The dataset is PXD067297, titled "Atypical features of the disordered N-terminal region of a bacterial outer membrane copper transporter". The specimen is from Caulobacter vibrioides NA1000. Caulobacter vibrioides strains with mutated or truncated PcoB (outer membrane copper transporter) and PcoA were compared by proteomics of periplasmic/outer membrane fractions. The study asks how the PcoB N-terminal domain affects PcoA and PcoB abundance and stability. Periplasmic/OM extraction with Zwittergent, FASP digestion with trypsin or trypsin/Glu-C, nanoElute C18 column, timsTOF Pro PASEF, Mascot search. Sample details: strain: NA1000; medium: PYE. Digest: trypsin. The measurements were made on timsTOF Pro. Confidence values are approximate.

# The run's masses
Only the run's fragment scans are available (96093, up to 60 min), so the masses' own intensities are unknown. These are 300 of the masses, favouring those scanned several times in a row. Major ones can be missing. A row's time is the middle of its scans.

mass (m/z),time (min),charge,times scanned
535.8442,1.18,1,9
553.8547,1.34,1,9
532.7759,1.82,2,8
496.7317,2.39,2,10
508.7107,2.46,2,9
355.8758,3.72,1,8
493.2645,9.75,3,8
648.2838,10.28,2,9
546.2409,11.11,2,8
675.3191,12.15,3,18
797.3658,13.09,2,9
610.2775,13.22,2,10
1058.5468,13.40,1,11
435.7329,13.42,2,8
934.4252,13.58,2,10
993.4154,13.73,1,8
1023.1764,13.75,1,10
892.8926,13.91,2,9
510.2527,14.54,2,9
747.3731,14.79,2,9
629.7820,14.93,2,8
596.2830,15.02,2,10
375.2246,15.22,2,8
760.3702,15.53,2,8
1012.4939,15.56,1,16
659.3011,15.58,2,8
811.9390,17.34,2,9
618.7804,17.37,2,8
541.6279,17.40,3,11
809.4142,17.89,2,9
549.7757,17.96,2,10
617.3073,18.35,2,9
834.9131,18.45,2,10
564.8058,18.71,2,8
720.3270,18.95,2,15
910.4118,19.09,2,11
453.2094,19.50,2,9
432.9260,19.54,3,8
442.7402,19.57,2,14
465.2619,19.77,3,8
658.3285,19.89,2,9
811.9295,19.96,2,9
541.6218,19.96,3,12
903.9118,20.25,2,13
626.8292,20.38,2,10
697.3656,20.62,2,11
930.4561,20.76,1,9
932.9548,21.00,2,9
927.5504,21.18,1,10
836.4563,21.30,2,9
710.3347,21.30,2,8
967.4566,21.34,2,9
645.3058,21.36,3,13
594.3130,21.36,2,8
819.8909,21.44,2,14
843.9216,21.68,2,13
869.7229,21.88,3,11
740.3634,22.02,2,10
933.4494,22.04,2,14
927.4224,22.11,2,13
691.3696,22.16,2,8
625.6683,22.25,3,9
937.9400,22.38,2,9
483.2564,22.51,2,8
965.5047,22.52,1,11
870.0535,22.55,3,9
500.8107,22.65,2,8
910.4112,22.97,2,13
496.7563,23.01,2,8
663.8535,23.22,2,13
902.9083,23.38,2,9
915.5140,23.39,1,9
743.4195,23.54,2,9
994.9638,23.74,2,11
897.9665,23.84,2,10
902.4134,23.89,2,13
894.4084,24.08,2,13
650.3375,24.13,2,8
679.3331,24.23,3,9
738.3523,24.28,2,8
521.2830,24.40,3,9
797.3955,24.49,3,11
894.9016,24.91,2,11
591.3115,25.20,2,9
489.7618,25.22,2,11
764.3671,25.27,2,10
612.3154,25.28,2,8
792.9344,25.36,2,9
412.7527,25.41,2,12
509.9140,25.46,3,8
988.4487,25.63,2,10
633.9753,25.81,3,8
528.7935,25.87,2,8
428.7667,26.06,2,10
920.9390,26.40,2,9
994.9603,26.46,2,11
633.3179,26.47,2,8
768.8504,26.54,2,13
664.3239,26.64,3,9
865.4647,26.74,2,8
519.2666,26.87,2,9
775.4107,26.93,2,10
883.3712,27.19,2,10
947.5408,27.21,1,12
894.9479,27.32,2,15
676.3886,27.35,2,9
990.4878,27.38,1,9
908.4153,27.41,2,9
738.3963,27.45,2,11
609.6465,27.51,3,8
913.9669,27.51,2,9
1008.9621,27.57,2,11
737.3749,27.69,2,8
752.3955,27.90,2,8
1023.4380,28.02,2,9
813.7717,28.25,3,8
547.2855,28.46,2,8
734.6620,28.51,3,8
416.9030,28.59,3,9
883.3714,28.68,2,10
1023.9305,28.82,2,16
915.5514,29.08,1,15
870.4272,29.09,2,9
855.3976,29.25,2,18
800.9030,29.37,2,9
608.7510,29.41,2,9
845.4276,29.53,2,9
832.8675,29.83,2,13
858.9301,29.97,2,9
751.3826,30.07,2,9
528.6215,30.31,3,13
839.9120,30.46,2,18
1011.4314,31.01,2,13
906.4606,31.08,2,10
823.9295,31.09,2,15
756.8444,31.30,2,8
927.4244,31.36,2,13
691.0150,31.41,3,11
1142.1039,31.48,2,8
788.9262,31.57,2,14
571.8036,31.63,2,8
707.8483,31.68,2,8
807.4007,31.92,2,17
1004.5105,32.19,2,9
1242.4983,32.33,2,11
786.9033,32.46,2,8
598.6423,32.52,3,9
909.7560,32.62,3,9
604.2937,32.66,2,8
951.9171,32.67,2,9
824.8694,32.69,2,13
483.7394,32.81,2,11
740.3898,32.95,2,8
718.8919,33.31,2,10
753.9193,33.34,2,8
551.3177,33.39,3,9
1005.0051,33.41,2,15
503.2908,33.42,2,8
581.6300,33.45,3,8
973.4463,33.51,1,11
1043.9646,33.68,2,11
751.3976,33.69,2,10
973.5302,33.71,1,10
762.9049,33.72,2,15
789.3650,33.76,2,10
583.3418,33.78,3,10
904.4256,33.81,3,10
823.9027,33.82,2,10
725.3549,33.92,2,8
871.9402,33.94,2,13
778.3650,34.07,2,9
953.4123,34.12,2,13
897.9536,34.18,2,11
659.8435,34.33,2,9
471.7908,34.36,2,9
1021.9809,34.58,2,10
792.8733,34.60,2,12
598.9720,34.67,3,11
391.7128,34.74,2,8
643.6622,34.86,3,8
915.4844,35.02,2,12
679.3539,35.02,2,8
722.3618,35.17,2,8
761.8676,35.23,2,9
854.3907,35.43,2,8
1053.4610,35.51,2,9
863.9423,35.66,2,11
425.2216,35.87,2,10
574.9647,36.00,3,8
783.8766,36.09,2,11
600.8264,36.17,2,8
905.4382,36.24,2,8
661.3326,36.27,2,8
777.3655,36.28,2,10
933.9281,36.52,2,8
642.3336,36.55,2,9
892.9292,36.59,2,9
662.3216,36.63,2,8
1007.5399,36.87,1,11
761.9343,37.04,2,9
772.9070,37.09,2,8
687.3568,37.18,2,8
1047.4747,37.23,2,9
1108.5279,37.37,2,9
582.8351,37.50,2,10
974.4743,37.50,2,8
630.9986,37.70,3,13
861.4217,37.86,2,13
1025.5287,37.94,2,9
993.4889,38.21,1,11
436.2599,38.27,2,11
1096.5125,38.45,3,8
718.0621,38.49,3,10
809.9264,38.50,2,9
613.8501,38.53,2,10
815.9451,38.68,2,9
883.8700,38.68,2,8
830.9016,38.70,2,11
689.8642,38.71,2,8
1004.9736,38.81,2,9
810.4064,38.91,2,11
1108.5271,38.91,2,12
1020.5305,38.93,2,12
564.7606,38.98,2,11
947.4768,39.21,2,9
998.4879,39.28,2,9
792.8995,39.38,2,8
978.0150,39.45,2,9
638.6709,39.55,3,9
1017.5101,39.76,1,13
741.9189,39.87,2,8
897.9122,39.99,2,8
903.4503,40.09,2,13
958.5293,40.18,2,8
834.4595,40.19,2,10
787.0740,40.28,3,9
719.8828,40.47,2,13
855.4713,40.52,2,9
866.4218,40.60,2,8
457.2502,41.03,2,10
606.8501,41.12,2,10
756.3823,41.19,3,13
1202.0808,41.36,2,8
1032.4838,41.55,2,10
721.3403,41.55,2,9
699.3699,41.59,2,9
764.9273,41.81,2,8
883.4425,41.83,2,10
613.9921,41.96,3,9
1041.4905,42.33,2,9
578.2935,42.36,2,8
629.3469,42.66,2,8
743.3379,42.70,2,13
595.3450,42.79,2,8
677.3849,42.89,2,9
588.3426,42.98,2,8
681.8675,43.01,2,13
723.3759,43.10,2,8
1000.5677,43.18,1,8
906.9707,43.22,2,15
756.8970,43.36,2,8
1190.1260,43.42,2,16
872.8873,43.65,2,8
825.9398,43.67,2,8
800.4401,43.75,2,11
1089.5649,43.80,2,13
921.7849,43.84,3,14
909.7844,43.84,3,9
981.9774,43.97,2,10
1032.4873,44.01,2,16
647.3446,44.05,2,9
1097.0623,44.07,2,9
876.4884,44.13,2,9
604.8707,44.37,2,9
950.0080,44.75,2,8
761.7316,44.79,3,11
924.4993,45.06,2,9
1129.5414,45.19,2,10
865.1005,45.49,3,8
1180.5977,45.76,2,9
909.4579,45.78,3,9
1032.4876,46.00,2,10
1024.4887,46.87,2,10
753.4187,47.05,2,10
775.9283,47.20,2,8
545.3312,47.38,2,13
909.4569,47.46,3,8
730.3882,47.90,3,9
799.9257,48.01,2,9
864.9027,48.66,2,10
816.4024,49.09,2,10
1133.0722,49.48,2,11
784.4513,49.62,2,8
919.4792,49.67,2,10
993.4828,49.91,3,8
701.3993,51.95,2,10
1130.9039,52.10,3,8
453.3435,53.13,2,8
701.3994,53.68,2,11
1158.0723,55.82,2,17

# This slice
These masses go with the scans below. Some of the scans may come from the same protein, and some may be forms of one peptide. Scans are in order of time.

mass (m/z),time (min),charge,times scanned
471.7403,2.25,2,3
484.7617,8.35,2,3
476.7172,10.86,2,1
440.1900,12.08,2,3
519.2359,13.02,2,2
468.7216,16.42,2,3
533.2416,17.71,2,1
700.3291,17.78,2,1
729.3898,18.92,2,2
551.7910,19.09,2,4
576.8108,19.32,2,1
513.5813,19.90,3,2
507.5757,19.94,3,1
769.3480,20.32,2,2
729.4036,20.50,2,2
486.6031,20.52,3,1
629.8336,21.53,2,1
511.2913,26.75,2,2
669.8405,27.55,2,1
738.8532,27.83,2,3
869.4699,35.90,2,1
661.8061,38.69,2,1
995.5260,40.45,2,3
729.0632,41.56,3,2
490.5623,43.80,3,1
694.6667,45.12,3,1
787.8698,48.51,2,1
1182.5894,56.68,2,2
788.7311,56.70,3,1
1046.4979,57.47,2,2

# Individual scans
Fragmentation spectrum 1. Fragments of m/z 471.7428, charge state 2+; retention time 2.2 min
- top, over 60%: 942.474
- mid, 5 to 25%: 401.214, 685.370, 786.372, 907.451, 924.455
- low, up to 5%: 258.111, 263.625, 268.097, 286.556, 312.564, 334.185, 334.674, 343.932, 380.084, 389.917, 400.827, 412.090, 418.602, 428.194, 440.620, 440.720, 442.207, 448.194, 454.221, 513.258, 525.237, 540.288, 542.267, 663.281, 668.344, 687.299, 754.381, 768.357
Fragment annotation: 401.21 = y3 +PER | 685.37 = y5 +QR | 258.11 = b2 +QE | 542.27 = b4 +QR | 768.36 = b6 +PE | 540.29 = y4-NH3 | 668.34 = y5-NH3 | 334.19 = y5-H2O++ | 334.67 = y5-NH3++ | 525.24 = b4-NH3 | 942.47 = precursor
Rank 1: QEQRPER (very likely)

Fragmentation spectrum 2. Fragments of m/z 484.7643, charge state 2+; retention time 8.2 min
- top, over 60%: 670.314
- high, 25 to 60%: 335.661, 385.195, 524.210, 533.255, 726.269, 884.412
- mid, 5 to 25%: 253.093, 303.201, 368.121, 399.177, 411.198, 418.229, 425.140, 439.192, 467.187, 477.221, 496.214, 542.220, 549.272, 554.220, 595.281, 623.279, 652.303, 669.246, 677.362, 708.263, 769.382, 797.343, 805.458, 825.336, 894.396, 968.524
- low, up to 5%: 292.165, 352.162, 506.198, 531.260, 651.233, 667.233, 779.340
Fragment annotation: 549.27 = y5 | 677.36 = y6 +K | 805.46 = y7 +K | 292.17 = b2 +YK | 531.26 = y5-H2O | 968.52 = precursor
Rank 1: YKKGDMVK (very likely)

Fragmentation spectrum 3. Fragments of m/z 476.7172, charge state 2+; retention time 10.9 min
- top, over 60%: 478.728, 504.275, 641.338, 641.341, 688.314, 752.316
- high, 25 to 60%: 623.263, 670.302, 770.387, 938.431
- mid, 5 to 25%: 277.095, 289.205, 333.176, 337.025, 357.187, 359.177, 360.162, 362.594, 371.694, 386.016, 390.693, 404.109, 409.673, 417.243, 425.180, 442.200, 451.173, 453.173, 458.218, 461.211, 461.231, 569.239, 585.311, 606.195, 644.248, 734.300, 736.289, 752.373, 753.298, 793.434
Fragment annotation: 623.26 = y5 | 752.32 = y6 +E | 458.22 = y4-H2O | 688.31 = y6-CH4SO | 734.30 = y6-H2O
Rank 1: SLEM(ox)AEEK (very likely)

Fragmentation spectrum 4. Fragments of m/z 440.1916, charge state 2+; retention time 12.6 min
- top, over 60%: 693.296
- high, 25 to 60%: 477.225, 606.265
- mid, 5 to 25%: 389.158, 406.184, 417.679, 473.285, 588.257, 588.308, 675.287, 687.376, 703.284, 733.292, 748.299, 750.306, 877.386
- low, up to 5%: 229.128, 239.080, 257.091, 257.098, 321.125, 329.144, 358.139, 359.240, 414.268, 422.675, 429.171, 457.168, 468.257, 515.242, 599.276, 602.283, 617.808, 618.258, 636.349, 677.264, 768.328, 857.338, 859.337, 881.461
Fragment annotation: 406.18 = y3 +C(cam)AR | 477.23 = y4 +A | 606.27 = y5 +E | 693.30 = y6 +S | 229.13 = y2-NH3 | 389.16 = y3-NH3 | 588.26 = y5-H2O | 675.29 = y6-H2O
Rank 1: WSEAC(cam)AR (near certain)

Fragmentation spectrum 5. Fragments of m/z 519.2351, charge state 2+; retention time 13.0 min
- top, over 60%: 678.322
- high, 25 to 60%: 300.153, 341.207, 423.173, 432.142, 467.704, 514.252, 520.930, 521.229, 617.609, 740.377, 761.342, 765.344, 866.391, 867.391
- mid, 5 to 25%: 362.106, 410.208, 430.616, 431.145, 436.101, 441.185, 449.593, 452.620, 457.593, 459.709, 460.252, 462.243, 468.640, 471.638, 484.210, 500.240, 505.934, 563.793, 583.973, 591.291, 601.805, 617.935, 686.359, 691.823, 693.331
Fragment annotation: 462.24 = y3 +TWR | 591.29 = y4 +E | 678.32 = y5 +S | 765.34 = y6 +S | 866.39 = y7 +T | 867.39 = y7 iso1
Rank 1: GNTSSETWR (near certain)

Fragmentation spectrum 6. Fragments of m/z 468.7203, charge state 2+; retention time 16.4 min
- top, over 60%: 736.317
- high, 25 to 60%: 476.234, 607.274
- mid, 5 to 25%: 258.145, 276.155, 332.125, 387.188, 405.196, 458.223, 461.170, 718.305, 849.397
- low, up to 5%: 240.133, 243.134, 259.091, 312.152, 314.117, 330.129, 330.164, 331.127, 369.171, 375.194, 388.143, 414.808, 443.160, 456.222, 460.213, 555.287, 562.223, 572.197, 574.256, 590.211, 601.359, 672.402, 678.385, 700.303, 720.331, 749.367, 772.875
Fragment annotation: 276.16 = y2 +EK | 405.20 = y3 +E | 476.23 = y4 +A | 607.27 = y5 +M | 736.32 = y6 +E | 849.40 = y7 +L | 330.16 = b3 +SLE | 258.15 = y2-H2O | 387.19 = y3-H2O | 458.22 = y4-H2O | 718.31 = y6-H2O | 312.15 = b3-H2O | 243.13 = internal LE | 259.09 = internal EE | 314.12 = internal EMA-H2O | 330.13 = internal AEE | 332.13 = internal EMA | 461.17 = internal EMAE
Rank 1: SLEMAEEK (near certain)

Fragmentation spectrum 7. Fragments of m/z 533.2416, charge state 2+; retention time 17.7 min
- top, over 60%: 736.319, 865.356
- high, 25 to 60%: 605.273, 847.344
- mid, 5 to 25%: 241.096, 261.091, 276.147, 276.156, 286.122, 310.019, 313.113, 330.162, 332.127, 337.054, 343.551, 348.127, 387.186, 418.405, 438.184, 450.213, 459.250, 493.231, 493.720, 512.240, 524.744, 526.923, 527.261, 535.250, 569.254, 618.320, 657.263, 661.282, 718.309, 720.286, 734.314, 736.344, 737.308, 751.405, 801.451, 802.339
Compared with scan 6, this peptide measures about 129.04 Da heavier. Recurring here: scan 6's b3. Shifted by that mass: scan 6's y4 to 605.27 (y5 here), y5 to 736.32 (y6 here), y6 to 865.36 (y7 here).
Fragment annotation: 276.16 = y2 +KE | 605.27 = y5 +AEE | 736.32 = y6 +M | 865.36 = y7 +E | 330.16 = b3 +SLE | 661.28 = b6 +MAE | 387.19 = y3-H2O | 718.31 = y6-H2O | 847.34 = y7-H2O | 261.09 = internal EM | 332.13 = internal EMA
Rank 1: SLEMAEEKE (near certain)

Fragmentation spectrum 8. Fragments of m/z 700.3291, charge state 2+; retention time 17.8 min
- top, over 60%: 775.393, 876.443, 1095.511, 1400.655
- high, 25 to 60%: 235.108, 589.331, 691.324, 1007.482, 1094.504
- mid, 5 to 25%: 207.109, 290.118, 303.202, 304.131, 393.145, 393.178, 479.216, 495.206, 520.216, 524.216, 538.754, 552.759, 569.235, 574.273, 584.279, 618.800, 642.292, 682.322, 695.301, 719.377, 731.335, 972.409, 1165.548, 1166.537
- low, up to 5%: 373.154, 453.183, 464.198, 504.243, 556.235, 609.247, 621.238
Fragment annotation: 303.20 = y3 +GVK | 589.33 = y6 +SAQ | 775.39 = y8 +GE | 876.44 = y9 +T | 1007.48 = y10 +M | 504.24 = y10++ | 1094.50 = y11 +S | 1165.55 = y12 +A | 618.80 = y13++ +A | 235.11 = b2 +YA | 393.18 = b4 +AS | 524.22 = b5 +M | 538.75 = y11-H2O++ | 574.27 = y12-H2O++ | 207.11 = a2 | 691.32 = precursor-H2O++ | 290.12 = internal ASM
Rank 1: YAASMTGESAQGVK (near certain)

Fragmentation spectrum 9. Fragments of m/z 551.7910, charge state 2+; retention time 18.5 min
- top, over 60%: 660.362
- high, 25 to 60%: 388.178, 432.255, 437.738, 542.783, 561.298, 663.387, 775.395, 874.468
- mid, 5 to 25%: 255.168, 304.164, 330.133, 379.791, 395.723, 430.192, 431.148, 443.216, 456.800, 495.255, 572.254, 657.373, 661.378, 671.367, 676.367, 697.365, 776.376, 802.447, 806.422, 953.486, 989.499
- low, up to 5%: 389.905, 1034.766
Fragment annotation: 304.16 = y2 +ER | 432.26 = y3 +K | 561.30 = y4 +E | 660.36 = y5 +V | 775.40 = y6 +D | 874.47 = y7 +V | 437.74 = y7++ | 989.50 = y8 +D | 495.26 = y8++ | 443.22 = b4 | 542.78 = precursor-H2O++ | 330.13 = internal DVD
Rank 1: LDVDVEKER (near certain)

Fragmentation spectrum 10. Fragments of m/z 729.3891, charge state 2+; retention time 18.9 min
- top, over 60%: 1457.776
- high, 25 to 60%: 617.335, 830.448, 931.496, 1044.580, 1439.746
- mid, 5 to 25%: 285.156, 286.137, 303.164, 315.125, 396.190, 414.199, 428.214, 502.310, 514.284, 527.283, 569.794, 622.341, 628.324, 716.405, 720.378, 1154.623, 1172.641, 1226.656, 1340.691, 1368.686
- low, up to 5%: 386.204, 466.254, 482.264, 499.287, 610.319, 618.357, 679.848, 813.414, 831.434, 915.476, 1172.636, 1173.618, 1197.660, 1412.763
Fragment annotation: 502.31 = y4 | 617.34 = y5 +D | 716.41 = y6 +V | 830.45 = y7 +N | 931.50 = y8 +T | 466.25 = y8++ | 1044.58 = y9 +I | 1172.64 = y10 +Q | 622.34 = y11++ +A | 286.14 = b3 +VDA | 414.20 = b4 +Q | 527.28 = b5 +I | 628.32 = b6 +T | 813.41 = y7-NH3 | 514.28 = y9-NH3++ | 1154.62 = y10-H2O | 1226.66 = y11-NH3 | 1340.69 = y12-H2O | 396.19 = b4-H2O | 610.32 = b6-H2O | 386.20 = a4 | 499.29 = a5 | 720.38 = precursor-H2O++ | 1457.78 = precursor | 428.21 = internal DAQI
Rank 1: VDAQITNVDK(cam)AAR (likely)

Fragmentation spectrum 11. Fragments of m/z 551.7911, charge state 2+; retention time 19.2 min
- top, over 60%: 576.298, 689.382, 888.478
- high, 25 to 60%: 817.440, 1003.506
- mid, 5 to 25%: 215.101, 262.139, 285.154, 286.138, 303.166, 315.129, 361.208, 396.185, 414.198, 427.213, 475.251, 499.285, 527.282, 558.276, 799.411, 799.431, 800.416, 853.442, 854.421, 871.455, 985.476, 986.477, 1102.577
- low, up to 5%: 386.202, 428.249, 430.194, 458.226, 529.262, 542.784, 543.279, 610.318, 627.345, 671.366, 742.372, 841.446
Fragment annotation: 262.14 = y2 +DK | 361.21 = y3 +V | 475.25 = y4 +N | 576.30 = y5 +T | 689.38 = y6 +I | 817.44 = y7 +Q | 888.48 = y8 +A | 1003.51 = y9 +D | 215.10 = b2 +VD | 286.14 = b3 +A | 414.20 = b4 +Q | 527.28 = b5 +I | 742.37 = b7 +TN | 841.45 = b8 +V | 458.23 = y4-NH3 | 671.37 = y6-H2O | 799.43 = y7-H2O | 800.42 = y7-NH3 | 871.46 = y8-NH3 | 986.48 = y9-NH3 | 396.19 = b4-H2O | 610.32 = b6-H2O | 386.20 = a4 | 499.29 = a5 | 542.78 = precursor-H2O++ | 543.28 = precursor-NH3++ | 1102.58 = precursor | 315.13 = internal DAQ | 428.25 = internal ITNV | 430.19 = internal TNVD
Rank 1: VDAQITNVDK (near certain)

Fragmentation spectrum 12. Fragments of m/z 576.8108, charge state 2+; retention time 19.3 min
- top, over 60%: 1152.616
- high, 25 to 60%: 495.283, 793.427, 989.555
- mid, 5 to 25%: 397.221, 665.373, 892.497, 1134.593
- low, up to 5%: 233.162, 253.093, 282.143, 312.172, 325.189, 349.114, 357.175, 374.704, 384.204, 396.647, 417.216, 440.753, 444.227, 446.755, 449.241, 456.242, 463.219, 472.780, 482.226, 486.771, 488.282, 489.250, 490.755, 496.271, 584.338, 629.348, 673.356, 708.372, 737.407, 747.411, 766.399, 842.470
Fragment annotation: 665.37 = y5 | 793.43 = y7 +GA | 397.22 = y7++ | 892.50 = y8 +V | 446.76 = y8++ | 989.56 = y9 +P | 495.28 = y9++ | 417.22 = b4 | 486.77 = y9-NH3++ | 1152.62 = precursor | 325.19 = internal PVGA
Rank 1: YPVGAK(cam)FTGR (likely)

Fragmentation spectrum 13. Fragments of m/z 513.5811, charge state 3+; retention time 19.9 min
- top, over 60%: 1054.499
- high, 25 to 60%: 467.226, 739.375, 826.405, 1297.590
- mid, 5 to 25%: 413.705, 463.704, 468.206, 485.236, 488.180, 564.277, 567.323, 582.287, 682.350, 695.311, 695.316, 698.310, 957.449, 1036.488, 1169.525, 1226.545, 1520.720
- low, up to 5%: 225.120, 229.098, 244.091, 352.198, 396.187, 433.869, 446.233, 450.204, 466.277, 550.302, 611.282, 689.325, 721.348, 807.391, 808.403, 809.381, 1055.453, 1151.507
Fragment annotation: 466.28 = y3 +YRK | 567.32 = y4 +T | 682.35 = y5 +D | 739.38 = y6 +G | 826.41 = y7 +S | 413.71 = y7++ | 957.45 = y8 +M | 1054.50 = y9 +P | 1169.53 = y10 +D | 1226.55 = y11 +G | 1297.59 = y12 +A | 485.24 = b5 | 582.29 = b6 +P | 550.30 = y4-NH3 | 808.40 = y7-H2O | 809.38 = y7-NH3 | 1036.49 = y9-H2O | 1151.51 = y10-H2O | 225.12 = b2-NH3 | 352.20 = b4-H2O | 467.23 = b5-H2O | 468.21 = b5-NH3 | 564.28 = b6-H2O | 695.32 = b7-H2O | 1055.45 = b11-H2O | 244.09 = internal AGD | 488.18 = internal PMSGD
Rank 1: QLAGDPMSGDTYRK (near certain)

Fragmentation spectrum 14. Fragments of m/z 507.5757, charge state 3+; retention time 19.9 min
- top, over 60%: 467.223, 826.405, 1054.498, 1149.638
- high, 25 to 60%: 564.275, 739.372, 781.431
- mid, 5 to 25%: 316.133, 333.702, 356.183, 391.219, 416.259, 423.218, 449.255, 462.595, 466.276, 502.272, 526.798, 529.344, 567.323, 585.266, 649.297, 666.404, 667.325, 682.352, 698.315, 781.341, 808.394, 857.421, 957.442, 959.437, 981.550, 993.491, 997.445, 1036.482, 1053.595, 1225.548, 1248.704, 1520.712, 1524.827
Fragment annotation: no assignments
Rank 1: unassigned

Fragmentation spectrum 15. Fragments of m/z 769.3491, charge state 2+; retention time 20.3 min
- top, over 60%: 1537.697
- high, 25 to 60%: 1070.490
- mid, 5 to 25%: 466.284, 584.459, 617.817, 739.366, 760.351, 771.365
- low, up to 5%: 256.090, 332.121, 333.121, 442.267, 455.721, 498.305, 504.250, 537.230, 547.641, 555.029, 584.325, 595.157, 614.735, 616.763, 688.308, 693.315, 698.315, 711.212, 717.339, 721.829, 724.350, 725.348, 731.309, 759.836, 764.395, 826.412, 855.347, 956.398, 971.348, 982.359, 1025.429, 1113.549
Compared with scan 13, this peptide measures about 1.04 Da lighter. The peaks in common include scan 13's y3, y6 and y7.
Fragment annotation: 466.28 = y3 +YRK | 739.37 = y6 +GDT | 826.41 = y7 +S | 1070.49 = y9 +PM(ox) | 956.40 = y8-NH3 | 760.35 = precursor-H2O++ | 1537.70 = precursor
Rank 1: (pyro)-QLAGDPM(ox)SGDTYRK (very likely)

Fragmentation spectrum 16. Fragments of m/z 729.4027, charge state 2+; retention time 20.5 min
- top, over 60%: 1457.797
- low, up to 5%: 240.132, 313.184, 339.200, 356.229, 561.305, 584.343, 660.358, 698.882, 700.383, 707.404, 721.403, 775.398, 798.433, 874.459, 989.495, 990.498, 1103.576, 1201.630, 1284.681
Compared with scan 9, the neutral mass is about 355.22 Da heavier. The peaks in common include scan 9's y4, y5, y6, y7 and y8. Shifted by that mass: that scan's b4 to 798.43 (b7 here).
Fragment annotation: 561.31 = y4 | 660.36 = y5 +V | 775.40 = y6 +D | 874.46 = y7 +V | 989.50 = y8 +D | 1201.63 = y10 +VL | 356.23 = b3 +AK(cam)V | 584.34 = b5 +LD | 798.43 = b7 +VD | 240.13 = b2-NH3 | 339.20 = b3-NH3 | 1457.80 = precursor
Rank 1: AK(cam)VLDVDVEKER (likely); else (cam)-AKVLDVDVEKER (long shot)
These differ only in where the modification sits.

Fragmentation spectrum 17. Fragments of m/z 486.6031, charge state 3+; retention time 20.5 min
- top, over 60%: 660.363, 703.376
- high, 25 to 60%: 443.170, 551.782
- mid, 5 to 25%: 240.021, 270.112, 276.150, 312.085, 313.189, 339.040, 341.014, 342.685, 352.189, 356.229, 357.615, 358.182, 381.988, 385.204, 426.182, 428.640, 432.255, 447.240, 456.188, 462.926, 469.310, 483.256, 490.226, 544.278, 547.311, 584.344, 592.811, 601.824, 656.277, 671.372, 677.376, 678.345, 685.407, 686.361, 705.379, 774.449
Fragment annotation: 432.26 = y3 +KER | 660.36 = y5 +VE | 551.78 = y9++ | 356.23 = b3 +AK(cam)V | 469.31 = b4 +L | 584.34 = b5 +D | 544.28 = y4-NH3 | 592.81 = y10-NH3++
Rank 1: AK(cam)VLDVDVEKER (long shot); else (cam)-AKVLDVDVEKER (long shot)
These differ only in where the modification sits.

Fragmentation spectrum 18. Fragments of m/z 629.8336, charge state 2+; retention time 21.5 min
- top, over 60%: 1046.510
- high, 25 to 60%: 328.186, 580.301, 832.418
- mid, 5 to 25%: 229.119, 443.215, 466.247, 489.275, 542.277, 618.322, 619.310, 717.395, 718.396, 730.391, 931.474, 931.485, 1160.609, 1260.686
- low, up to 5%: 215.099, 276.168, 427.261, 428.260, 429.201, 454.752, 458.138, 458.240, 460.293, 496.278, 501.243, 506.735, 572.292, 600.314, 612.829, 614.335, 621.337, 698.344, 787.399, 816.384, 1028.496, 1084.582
Fragment annotation: 489.28 = y3 +K(cam)ER | 618.32 = y4 +E | 717.40 = y5 +V | 832.42 = y6 +D | 931.49 = y7 +V | 466.25 = y7++ | 1046.51 = y8 +D | 580.30 = y9++ +L | 328.19 = b3 +VLD | 427.26 = b4 +V | 542.28 = b5 +D | 600.31 = y4-H2O | 1028.50 = y8-H2O | 229.12 = internal LD | 429.20 = internal DVDV | 443.22 = internal LDVD
Rank 1: VLDVDVEK(cam)ER (likely)

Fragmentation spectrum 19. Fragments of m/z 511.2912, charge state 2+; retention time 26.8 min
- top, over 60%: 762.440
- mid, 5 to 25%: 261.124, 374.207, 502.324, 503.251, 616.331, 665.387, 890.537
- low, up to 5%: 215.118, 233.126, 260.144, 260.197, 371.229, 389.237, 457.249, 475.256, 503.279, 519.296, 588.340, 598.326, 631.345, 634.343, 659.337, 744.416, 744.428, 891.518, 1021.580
Fragment annotation: 260.20 = y2 +LK | 389.24 = y3 +E | 502.32 = y4 +I | 665.39 = y5 +Y | 762.44 = y6 +P | 890.54 = y7 +K | 260.14 = b2 +MK | 371.23 = y3-H2O | 744.43 = y6-H2O | 1021.58 = precursor | 233.13 = internal PY-CO | 261.12 = internal PY | 374.21 = internal PYI | 503.25 = internal PYIE | 616.33 = internal PYIEL
Rank 1: MKPYIELK (near certain)

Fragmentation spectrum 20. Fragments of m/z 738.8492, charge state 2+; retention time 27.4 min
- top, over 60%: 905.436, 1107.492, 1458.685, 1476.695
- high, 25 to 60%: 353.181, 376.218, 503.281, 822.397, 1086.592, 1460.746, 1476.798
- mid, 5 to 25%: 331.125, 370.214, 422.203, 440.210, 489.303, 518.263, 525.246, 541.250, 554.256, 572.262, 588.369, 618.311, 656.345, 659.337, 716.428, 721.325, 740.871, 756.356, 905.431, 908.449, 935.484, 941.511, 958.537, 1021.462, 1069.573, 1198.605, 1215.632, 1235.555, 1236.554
Fragment annotation: 503.28 = y5 | 618.31 = y6 +D | 905.44 = y8 +PW(kyn) | 1107.49 = y10 +SD | 554.26 = y10++ | 1235.56 = y11 +Q | 370.21 = b3 +QLQ | 572.26 = b5 +SD | 353.18 = b3-NH3 | 440.21 = b4-NH3 | 1476.70 = precursor | 331.13 = internal QSD | 1236.55 = y11 iso1
Rank 1: QLQSDPW(kyn)DGVEAK (toss-up)

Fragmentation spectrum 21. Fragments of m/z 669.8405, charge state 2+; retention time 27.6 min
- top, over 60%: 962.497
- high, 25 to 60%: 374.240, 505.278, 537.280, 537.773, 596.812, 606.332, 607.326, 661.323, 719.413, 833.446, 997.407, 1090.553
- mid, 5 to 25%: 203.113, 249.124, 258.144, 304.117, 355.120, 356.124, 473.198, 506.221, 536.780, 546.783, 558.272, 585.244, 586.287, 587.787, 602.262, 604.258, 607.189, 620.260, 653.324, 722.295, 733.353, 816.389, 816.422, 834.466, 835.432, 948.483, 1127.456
Fragment annotation: 374.24 = y3 +VQK | 505.28 = y4 +M | 606.33 = y5 +T | 719.41 = y6 +L | 833.45 = y7 +N | 962.50 = y8 +E | 1090.55 = y9 +Q | 249.12 = b2 +FT | 506.22 = b4 +QE | 620.26 = b5 +N | 733.35 = b6 +L | 258.14 = y2-NH3 | 816.42 = y7-NH3 | 536.78 = y9-H2O++ | 587.79 = y10-NH3++ | 602.26 = b5-H2O | 816.39 = b7-H2O | 661.32 = precursor-NH3++ | 473.20 = internal TQEN | 537.28 = y9-H2O++ iso1
Rank 1: FTQENLTMVQK (near certain)

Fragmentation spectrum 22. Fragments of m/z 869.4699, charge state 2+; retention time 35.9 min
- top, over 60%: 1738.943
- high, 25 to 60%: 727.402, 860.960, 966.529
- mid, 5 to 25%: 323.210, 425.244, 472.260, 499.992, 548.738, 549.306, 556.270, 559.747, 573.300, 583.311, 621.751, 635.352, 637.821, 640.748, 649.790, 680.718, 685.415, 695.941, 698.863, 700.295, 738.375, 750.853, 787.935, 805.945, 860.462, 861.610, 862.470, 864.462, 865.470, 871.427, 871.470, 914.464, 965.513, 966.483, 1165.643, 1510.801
Fragment annotation: 727.40 = y7 | 864.46 = y8 +H | 965.51 = y9 +T | 1165.64 = y11 +SI | 583.31 = y11++ | 1510.80 = y14 +LMT | 472.26 = b4 | 573.30 = b5 +T | 323.21 = b3-H2O | 556.27 = b5-NH3 | 860.46 = precursor-H2O++ | 860.96 = precursor-NH3++
Rank 1: QVLMTSITHPVIADGR (very likely)

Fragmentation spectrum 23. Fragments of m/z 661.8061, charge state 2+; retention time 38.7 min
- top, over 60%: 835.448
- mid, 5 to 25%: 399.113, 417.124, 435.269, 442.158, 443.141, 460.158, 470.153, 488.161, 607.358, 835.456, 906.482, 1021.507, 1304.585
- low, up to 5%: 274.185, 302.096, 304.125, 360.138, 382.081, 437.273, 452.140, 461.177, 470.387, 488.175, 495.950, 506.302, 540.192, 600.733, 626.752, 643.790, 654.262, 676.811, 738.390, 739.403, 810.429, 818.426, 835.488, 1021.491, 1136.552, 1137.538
Fragment annotation: 435.27 = y3 +FIR | 506.30 = y4 +A | 607.36 = y5 +T | 738.39 = y6 +M | 835.45 = y7 +P | 906.48 = y8 +A | 1021.51 = y9 +D | 1136.55 = y10 +D | 302.10 = b3 +GED | 417.12 = b4 +D | 488.16 = b5 +A | 818.43 = y7-NH3 | 399.11 = b4-H2O | 470.15 = b5-H2O
Rank 1: GEDDAPMTAFIR (near certain)

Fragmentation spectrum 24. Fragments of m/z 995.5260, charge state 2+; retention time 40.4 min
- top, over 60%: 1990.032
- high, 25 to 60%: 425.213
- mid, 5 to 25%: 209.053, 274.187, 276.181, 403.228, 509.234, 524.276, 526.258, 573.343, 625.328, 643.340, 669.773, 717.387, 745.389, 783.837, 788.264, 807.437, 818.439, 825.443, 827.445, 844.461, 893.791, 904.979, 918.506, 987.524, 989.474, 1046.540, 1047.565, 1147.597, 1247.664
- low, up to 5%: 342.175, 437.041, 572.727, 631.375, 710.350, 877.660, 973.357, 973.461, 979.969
Fragment annotation: 274.19 = y2 +VR | 403.23 = y3 +E | 573.34 = y5 +GI | 717.39 = y7 +SG | 818.44 = y8 +T | 1046.54 = y10 +EV | 1147.60 = y11 +T | 643.34 = b6 | 425.21 = b4-H2O | 526.26 = b5-H2O | 625.33 = b6-H2O | 825.44 = b8-H2O | 1990.03 = precursor
Rank 1: NQTVTVTVTEVTSGGIEVR (very likely)

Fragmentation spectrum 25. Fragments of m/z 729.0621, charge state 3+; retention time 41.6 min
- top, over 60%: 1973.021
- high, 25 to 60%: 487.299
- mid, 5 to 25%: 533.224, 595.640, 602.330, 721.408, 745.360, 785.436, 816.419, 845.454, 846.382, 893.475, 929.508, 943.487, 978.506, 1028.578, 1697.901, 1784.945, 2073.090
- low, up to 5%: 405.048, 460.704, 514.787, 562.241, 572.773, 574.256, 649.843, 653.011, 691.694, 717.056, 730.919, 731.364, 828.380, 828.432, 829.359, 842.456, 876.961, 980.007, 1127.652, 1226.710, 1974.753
Fragment annotation: 487.30 = y4 | 602.33 = y5 +D | 816.42 = y7 +DV | 929.51 = y8 +L | 1028.58 = y9 +V | 514.79 = y9++ | 1127.65 = y10 +V | 1226.71 = y11 +V | 785.44 = y14++ +EVD | 1697.90 = y15 +Q | 1784.95 = y16 +S | 943.49 = y17++ +T | 1973.02 = y18 +S | 745.36 = b7 | 978.51 = y18-NH3++
Rank 1: IVSTSQEVDVVVLDVDPSKR (near certain)

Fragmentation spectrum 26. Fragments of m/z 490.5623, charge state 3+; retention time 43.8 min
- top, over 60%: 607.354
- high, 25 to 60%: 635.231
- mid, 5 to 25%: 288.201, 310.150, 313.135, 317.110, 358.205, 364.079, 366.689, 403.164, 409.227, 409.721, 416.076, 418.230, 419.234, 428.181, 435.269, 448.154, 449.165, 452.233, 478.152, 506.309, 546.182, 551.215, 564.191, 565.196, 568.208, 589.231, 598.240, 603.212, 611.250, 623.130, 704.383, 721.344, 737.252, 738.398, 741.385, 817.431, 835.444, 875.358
Relative to scan 23, this peptide measures about 147.07 Da heavier. The peaks in common include scan 23's y3, y4, y5, y6 and y7. Shifted by that mass: scan 23's b3 to 449.17 (b4 here), b4 to 564.19 (b5 here), b5 to 635.23 (b6 here).
Fragment annotation: 288.20 = y2 +IR | 435.27 = y3 +F | 506.31 = y4 +A | 607.35 = y5 +T | 738.40 = y6 +M | 835.44 = y7 +P | 418.23 = y7++ | 449.17 = b4 | 564.19 = b5 +D | 635.23 = b6 +A | 817.43 = y7-H2O | 409.23 = y7-H2O++ | 409.72 = y7-NH3++ | 546.18 = b5-H2O
Rank 1: FGEDDAPMTAFIR (near certain)

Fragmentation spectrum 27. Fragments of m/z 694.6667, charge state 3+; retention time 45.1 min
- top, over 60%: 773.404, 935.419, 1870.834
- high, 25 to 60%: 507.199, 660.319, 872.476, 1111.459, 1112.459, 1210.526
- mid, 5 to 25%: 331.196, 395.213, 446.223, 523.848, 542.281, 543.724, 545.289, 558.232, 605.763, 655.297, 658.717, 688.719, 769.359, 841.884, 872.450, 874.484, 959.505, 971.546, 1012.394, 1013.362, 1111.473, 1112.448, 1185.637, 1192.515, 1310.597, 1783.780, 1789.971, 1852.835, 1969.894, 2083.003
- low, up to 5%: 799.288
Fragment annotation: 331.20 = y3 +PSK | 446.22 = y4 +D | 545.29 = y5 +V | 660.32 = y6 +D | 773.40 = y7 +L | 872.48 = y8 +V | 971.55 = y9 +V | 1185.64 = y11 +DV | 935.42 = y17++ | 1012.39 = b9 | 1111.46 = b10 +V | 1210.53 = b11 +V | 1852.84 = y17-NH3 | 1192.52 = b11-H2O
Rank 1: IVSTSQEVDVVVLDVDPSK with an iron(III) ion in place of three protons (+52.911 Da) (unlocalised) (very likely)

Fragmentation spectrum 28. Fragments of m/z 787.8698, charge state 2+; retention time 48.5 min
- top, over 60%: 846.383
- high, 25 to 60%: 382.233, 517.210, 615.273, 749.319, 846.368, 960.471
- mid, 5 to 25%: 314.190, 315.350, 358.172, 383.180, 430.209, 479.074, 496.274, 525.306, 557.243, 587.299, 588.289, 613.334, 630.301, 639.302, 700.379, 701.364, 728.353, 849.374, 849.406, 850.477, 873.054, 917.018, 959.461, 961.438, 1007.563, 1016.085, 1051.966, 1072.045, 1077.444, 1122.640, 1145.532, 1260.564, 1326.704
Fragment annotation: 749.32 = y6 | 846.38 = y7 +P | 959.46 = y8 +L | 1145.53 = y9 +W | 1260.56 = y10 +D | 615.27 = b5 | 728.35 = b6 +L | 960.47 = y8 iso1
Rank 1: DVVDWLPDAC(cam)LDR isolated at M+1 (very likely)

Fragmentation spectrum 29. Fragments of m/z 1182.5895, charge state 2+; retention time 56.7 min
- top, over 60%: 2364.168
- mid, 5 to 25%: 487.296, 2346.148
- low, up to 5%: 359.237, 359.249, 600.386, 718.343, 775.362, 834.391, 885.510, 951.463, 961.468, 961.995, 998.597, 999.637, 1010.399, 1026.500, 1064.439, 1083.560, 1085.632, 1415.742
Fragment annotation: 359.24 = y3 +ALR | 487.30 = y5 +GA | 600.39 = y6 +L | 885.51 = y9 +GDI | 998.60 = y10 +L | 1085.63 = y11 +S | 1415.74 = y15 | 961.47 = y20++ | 718.34 = b6 | 775.36 = b7 +G | 1064.44 = b10 +SSD | 2364.17 = precursor
Rank 1: EAIEQFGSSDSGASLGDILGAALR (very likely)

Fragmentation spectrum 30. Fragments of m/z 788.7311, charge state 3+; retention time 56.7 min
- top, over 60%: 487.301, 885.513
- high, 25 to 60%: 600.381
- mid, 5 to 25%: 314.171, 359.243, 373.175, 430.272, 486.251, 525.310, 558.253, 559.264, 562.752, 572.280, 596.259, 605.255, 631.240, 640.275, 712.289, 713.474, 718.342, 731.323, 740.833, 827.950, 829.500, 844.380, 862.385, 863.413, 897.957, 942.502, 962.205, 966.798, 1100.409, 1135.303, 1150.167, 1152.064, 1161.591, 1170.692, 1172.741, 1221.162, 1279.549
The same neutral mass as scan 29, in a different charge state and at about the same time. Shared peaks include that scan's b6, y3, y5, y6 and y9.
Fragment annotation: 359.24 = y3 +ALR | 430.27 = y4 +A | 487.30 = y5 +G | 600.38 = y6 +L | 713.47 = y7 +I | 885.51 = y9 +GD | 314.17 = b3 +EAI | 718.34 = b6 +EQF | 862.39 = b8 +GS | 1279.55 = b13 | 844.38 = b8-H2O
Rank 1: EAIEQFGSSDSGASLGDILGAALR (very likely)

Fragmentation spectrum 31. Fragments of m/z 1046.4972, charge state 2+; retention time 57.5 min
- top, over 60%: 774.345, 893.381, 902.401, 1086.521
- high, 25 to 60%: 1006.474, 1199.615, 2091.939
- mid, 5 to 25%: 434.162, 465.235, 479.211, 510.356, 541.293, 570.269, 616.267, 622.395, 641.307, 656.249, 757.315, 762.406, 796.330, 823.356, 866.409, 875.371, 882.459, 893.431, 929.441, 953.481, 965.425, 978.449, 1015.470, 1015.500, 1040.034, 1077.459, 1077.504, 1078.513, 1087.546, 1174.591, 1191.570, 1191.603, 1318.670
Fragment annotation: 774.35 = y7 | 902.40 = y8 +Q | 1015.50 = y9 +L | 1086.52 = y10 +A | 1199.62 = y11 +I | 893.38 = b8 | 1006.47 = b9 +I | 1077.50 = b10 +A | 1318.67 = b12 +LQ | 757.32 = y7-NH3 | 875.37 = b8-H2O | 479.21 = internal YSDL | 570.27 = internal PVMNQ | 641.31 = internal PVMNQA | 1078.51 = b10 iso1
Rank 1: ADEYSDLVIALQPVMNQAD (very likely)

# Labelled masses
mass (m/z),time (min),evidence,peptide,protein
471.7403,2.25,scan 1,QEQRPER,30S ribosomal protein S1 (A0A0H3CCW5)
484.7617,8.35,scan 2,YKKGDMVK,30S ribosomal protein S1 (A0A0H3CCW5)
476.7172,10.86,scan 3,SLEM(ox)AEEK,30S ribosomal protein S1 (A0A0H3CCW5)
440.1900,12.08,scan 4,WSEAC(cam)AR,Uncharacterized protein (A0A0H3C6S9)
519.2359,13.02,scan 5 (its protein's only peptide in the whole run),GNTSSETWR,fluC (rests on one peptide)
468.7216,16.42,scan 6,SLEMAEEK,30S ribosomal protein S1 (A0A0H3CCW5)
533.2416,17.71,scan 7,SLEMAEEKE,30S ribosomal protein S1 (A0A0H3CCW5)
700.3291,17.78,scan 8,YAASMTGESAQGVK,Methyl-accepting chemotaxis protein (A0A0H3CDH1)
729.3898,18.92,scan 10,VDAQITNVDK(cam)AAR (uncertain),"30S ribosomal protein S1 (A0A0H3CCW5), if the peptide is right"
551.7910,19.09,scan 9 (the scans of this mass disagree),LDVDVEKER,30S ribosomal protein S1 (A0A0H3CCW5)
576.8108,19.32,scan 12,YPVGAK(cam)FTGR (uncertain),"30S ribosomal protein S1 (A0A0H3CCW5), if the peptide is right"
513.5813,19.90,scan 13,QLAGDPMSGDTYRK,30S ribosomal protein S1 (A0A0H3CCW5)
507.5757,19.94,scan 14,unknown,-
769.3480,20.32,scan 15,(pyro)-QLAGDPM(ox)SGDTYRK,30S ribosomal protein S1 (A0A0H3CCW5)
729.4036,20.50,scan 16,AK(cam)VLDVDVEKER (uncertain),"30S ribosomal protein S1 (A0A0H3CCW5), if the peptide is right"
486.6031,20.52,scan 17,AK(cam)VLDVDVEKER (only a guess),"30S ribosomal protein S1 (A0A0H3CCW5), if the peptide is right"
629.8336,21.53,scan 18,VLDVDVEK(cam)ER (uncertain),"30S ribosomal protein S1 (A0A0H3CCW5), if the peptide is right"
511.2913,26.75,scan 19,MKPYIELK,Uncharacterized protein (A0A0H3C6S9)
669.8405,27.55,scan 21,FTQENLTMVQK,Methyl-accepting chemotaxis protein (A0A0H3CDH1)
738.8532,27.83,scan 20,QLQSDPW(kyn)DGVEAK (only a guess),"30S ribosomal protein S1 (A0A0H3CCW5), if the peptide is right"
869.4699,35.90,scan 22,QVLMTSITHPVIADGR,Methyl-accepting chemotaxis protein (A0A0H3CDH1)
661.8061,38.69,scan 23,GEDDAPMTAFIR,30S ribosomal protein S1 (A0A0H3CCW5)
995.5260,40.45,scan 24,NQTVTVTVTEVTSGGIEVR,30S ribosomal protein S1 (A0A0H3CCW5)
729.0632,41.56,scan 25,IVSTSQEVDVVVLDVDPSKR,30S ribosomal protein S1 (A0A0H3CCW5)
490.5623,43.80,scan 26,FGEDDAPMTAFIR,30S ribosomal protein S1 (A0A0H3CCW5)
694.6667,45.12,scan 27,"IVSTSQEVDVVVLDVDPSK, carrying an iron(III) ion in place of three protons (+52.911 Da) at an undetermined site",30S ribosomal protein S1 (A0A0H3CCW5)
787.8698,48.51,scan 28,DVVDWLPDAC(cam)LDR isolated at M+1,trmB
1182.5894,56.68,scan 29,EAIEQFGSSDSGASLGDILGAALR,30S ribosomal protein S1 (A0A0H3CCW5)
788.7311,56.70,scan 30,EAIEQFGSSDSGASLGDILGAALR,30S ribosomal protein S1 (A0A0H3CCW5)
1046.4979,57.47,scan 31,ADEYSDLVIALQPVMNQAD,Uncharacterized protein (A0A0H3C6S9)

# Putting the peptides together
- Scans 1, 2, 3, 6, 7, 9, 11, 13, 15, 23, 24, 25, 26, 27, 29 and 30: 13 peptides of 30S ribosomal protein S1 (CCNA_03702, A0A0H3CCW5). These scans cover residues 331-350, 419-426, 430-438, 445-490, 499-505, 512-521 and 532-563 of its 569 residues. Scans 10, 12, 16, 17, 18 and 20 may belong here too.
- Scans 4, 19 and 31: 3 peptides of Uncharacterized protein (CCNA_01505, A0A0H3C6S9). These scans cover residues 1-8, 58-64 and 82-100 of its 100 residues.
- Scans 8, 21 and 22: 3 peptides of Methyl-accepting chemotaxis protein (CCNA_02935, A0A0H3CDH1). These scans cover residues 50-63, 193-208 and 694-704 of its 737 residues.